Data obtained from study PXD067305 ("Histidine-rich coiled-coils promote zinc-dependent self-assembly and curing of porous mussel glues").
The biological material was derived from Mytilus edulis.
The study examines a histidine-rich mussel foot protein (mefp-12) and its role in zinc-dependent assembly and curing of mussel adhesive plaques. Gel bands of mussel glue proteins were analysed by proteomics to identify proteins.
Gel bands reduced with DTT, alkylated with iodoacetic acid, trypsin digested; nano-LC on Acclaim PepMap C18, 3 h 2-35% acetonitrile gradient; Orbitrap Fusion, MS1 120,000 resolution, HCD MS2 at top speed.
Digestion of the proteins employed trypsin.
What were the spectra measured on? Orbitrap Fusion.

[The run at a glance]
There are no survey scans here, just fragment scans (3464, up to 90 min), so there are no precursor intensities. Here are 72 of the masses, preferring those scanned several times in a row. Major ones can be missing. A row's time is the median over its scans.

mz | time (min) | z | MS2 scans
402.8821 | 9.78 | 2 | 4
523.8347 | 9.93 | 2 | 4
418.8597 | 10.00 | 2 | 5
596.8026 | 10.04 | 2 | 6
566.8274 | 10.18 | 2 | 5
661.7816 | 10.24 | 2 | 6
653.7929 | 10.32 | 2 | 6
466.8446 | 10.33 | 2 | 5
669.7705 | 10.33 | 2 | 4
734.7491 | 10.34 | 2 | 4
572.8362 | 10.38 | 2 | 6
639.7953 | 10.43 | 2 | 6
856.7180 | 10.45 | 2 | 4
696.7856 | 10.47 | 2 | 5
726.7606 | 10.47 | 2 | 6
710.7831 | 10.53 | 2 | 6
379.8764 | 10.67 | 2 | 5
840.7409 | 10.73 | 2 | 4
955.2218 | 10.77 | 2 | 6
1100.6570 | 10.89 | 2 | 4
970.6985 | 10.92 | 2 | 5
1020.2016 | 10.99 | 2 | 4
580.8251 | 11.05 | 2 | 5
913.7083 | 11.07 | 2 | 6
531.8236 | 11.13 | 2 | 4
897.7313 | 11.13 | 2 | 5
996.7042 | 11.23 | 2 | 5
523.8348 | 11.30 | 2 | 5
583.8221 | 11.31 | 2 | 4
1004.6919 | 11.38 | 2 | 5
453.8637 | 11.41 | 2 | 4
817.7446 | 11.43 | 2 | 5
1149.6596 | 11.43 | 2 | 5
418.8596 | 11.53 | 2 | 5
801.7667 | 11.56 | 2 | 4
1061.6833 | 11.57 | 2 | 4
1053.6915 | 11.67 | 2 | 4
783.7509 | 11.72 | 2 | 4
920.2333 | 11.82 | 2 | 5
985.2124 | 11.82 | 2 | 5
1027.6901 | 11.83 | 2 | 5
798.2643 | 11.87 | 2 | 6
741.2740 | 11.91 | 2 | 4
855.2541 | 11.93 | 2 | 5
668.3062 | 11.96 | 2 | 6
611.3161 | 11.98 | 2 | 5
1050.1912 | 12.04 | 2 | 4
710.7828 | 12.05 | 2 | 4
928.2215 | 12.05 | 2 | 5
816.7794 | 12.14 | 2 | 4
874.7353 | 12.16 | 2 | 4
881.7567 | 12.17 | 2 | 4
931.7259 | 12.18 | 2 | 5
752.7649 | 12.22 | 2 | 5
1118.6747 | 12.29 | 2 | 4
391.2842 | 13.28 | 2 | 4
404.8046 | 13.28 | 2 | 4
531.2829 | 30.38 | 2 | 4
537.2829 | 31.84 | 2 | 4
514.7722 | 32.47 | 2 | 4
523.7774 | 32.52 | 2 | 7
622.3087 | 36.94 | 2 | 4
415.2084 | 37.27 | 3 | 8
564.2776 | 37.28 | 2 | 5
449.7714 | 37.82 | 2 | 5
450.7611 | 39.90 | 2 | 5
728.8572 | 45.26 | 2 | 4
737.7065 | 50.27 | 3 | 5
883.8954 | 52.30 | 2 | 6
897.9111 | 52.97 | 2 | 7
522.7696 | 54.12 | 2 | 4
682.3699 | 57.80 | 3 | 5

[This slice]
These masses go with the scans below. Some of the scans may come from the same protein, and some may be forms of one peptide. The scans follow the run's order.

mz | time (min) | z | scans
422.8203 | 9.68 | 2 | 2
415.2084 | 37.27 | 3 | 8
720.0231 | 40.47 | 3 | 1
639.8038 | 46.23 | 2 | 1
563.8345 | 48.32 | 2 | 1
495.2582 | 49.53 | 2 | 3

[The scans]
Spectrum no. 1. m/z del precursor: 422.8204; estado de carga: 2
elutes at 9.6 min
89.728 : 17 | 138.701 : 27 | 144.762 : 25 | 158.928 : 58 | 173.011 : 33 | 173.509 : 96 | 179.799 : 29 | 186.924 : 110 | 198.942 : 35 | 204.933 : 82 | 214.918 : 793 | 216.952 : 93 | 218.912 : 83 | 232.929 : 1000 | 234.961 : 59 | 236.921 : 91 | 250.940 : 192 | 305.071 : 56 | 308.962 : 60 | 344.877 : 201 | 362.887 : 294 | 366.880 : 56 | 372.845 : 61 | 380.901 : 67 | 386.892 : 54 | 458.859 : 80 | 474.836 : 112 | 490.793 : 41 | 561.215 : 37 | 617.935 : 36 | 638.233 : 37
Call: unidentified

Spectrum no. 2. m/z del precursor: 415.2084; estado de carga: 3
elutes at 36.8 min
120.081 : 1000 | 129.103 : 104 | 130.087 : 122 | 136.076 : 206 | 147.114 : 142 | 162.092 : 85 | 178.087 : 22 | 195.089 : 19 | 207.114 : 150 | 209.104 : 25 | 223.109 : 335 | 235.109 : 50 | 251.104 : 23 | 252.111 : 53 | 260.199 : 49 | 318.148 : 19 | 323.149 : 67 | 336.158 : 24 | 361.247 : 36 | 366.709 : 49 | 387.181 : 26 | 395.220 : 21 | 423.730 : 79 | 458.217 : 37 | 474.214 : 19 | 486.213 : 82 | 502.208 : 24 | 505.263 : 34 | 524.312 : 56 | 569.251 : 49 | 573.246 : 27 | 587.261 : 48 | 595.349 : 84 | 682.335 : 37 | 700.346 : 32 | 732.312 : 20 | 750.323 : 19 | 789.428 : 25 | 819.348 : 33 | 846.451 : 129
Call: FSYGGHAYTLK (0.99)
From: Uncharacterized protein (MEDL_37425, A0A8S3SWZ3)
Labelled peaks:
120.081 → imm. F
223.109 → internal-SY-CO
136.076 → imm. Y
207.114 → a2+
147.114 → y1+
846.451 → y8+
130.087 → y1-NH3+
129.103 → y1-H2O+
595.349 → y5+
423.730 → y8++
323.149 → internal-GGHA
524.312 → y4+
252.111 → internal-GGH
235.109 → b2+
260.199 → y2+
366.709 → y6++
361.247 → y3+
505.263 → y9++
209.104 → internal-HA
789.428 → y7+
336.158 → internal-AYT
251.104 → internal-SY
395.220 → y7++
195.089 → internal-GH
318.148 → internal-AYT-H2O

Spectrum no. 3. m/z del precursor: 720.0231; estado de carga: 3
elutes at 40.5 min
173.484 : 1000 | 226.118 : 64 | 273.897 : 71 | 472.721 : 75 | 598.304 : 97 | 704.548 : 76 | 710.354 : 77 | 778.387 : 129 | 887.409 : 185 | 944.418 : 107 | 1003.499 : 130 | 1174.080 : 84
Call: GPVGGQGPAGPAGPLGPQGPM[+15.9949]GER as its M+1 isotope (0.60)
From: Precollagen D (preCol-D, O44367), if the peptide is right
Labelled peaks:
887.409 → y8+
1003.499 → b13+
778.387 → b10+
944.418 → y9+
472.721 → y9++
226.118 → internal-GPA

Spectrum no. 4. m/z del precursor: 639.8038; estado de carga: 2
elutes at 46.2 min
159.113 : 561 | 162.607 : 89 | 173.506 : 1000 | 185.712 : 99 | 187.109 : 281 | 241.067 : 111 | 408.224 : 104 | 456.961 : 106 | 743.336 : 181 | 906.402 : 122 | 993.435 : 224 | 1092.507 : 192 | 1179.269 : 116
Call: SVVSYGDYFNK (0.99)
From: Uncharacterized protein (MEDL_37425, A0A8S3SWZ3)
Labelled peaks:
159.113 → a2+
187.109 → b2+
993.435 → y8+
1092.507 → y9+
743.336 → y6+
906.402 → y7+
408.224 → y3+

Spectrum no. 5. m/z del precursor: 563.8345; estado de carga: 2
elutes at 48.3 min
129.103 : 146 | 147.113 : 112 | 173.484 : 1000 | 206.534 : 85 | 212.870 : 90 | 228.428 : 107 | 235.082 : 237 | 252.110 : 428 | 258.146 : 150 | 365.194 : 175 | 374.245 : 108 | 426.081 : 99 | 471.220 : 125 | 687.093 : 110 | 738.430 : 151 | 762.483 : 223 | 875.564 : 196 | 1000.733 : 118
Call: NHILLFLEK (0.99)
From: Protein disulfide-isomerase (MEDL_49254, A0A8S3TYR7)
Labelled peaks:
252.110 → b2+
235.082 → b2-NH3+
762.483 → y6+
875.564 → y7+
365.194 → b3+
738.430 → b6+
258.146 → y2-H2O+
129.103 → y1-H2O+
147.113 → y1+
374.245 → internal-LLF

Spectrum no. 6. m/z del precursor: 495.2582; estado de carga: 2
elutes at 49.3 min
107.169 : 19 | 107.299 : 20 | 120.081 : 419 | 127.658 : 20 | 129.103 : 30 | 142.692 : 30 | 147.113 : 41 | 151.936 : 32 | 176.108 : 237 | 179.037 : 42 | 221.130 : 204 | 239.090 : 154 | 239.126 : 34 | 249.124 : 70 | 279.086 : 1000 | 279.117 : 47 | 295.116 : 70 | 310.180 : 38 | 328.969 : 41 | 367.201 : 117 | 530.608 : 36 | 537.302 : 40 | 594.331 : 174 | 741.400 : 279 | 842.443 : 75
Call: FTFGGIGYK (0.98)
From: Uncharacterized protein (MEDL_37425, A0A8S3SWZ3)
Labelled peaks:
120.081 → imm. F
741.400 → y7+
221.130 → a2+
594.331 → y6+
367.201 → y3+
842.443 → y8+
249.124 → b2+
147.113 → y1+
537.302 → y5+
310.180 → y2+
129.103 → y1-H2O+

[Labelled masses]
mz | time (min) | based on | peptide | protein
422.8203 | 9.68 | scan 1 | unassigned | -
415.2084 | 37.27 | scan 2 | FSYGGHAYTLK | Uncharacterized protein (A0A8S3SWZ3)
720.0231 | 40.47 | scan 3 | GPVGGQGPAGPAGPLGPQGPM[+15.9949]GER as its M+1 isotope (uncertain) | preCol-D, if the peptide is right
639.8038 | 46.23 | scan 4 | SVVSYGDYFNK | Uncharacterized protein (A0A8S3SWZ3)
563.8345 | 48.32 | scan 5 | NHILLFLEK | Protein disulfide-isomerase (A0A8S3TYR7)
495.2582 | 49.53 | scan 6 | FTFGGIGYK | Uncharacterized protein (A0A8S3SWZ3)

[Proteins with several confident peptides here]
- Scans 2, 4 and 6: 3 peptides of Uncharacterized protein (MEDL_37425, A0A8S3SWZ3). These scans cover residues 64-72, 138-148 and 241-251 of its 703 residues.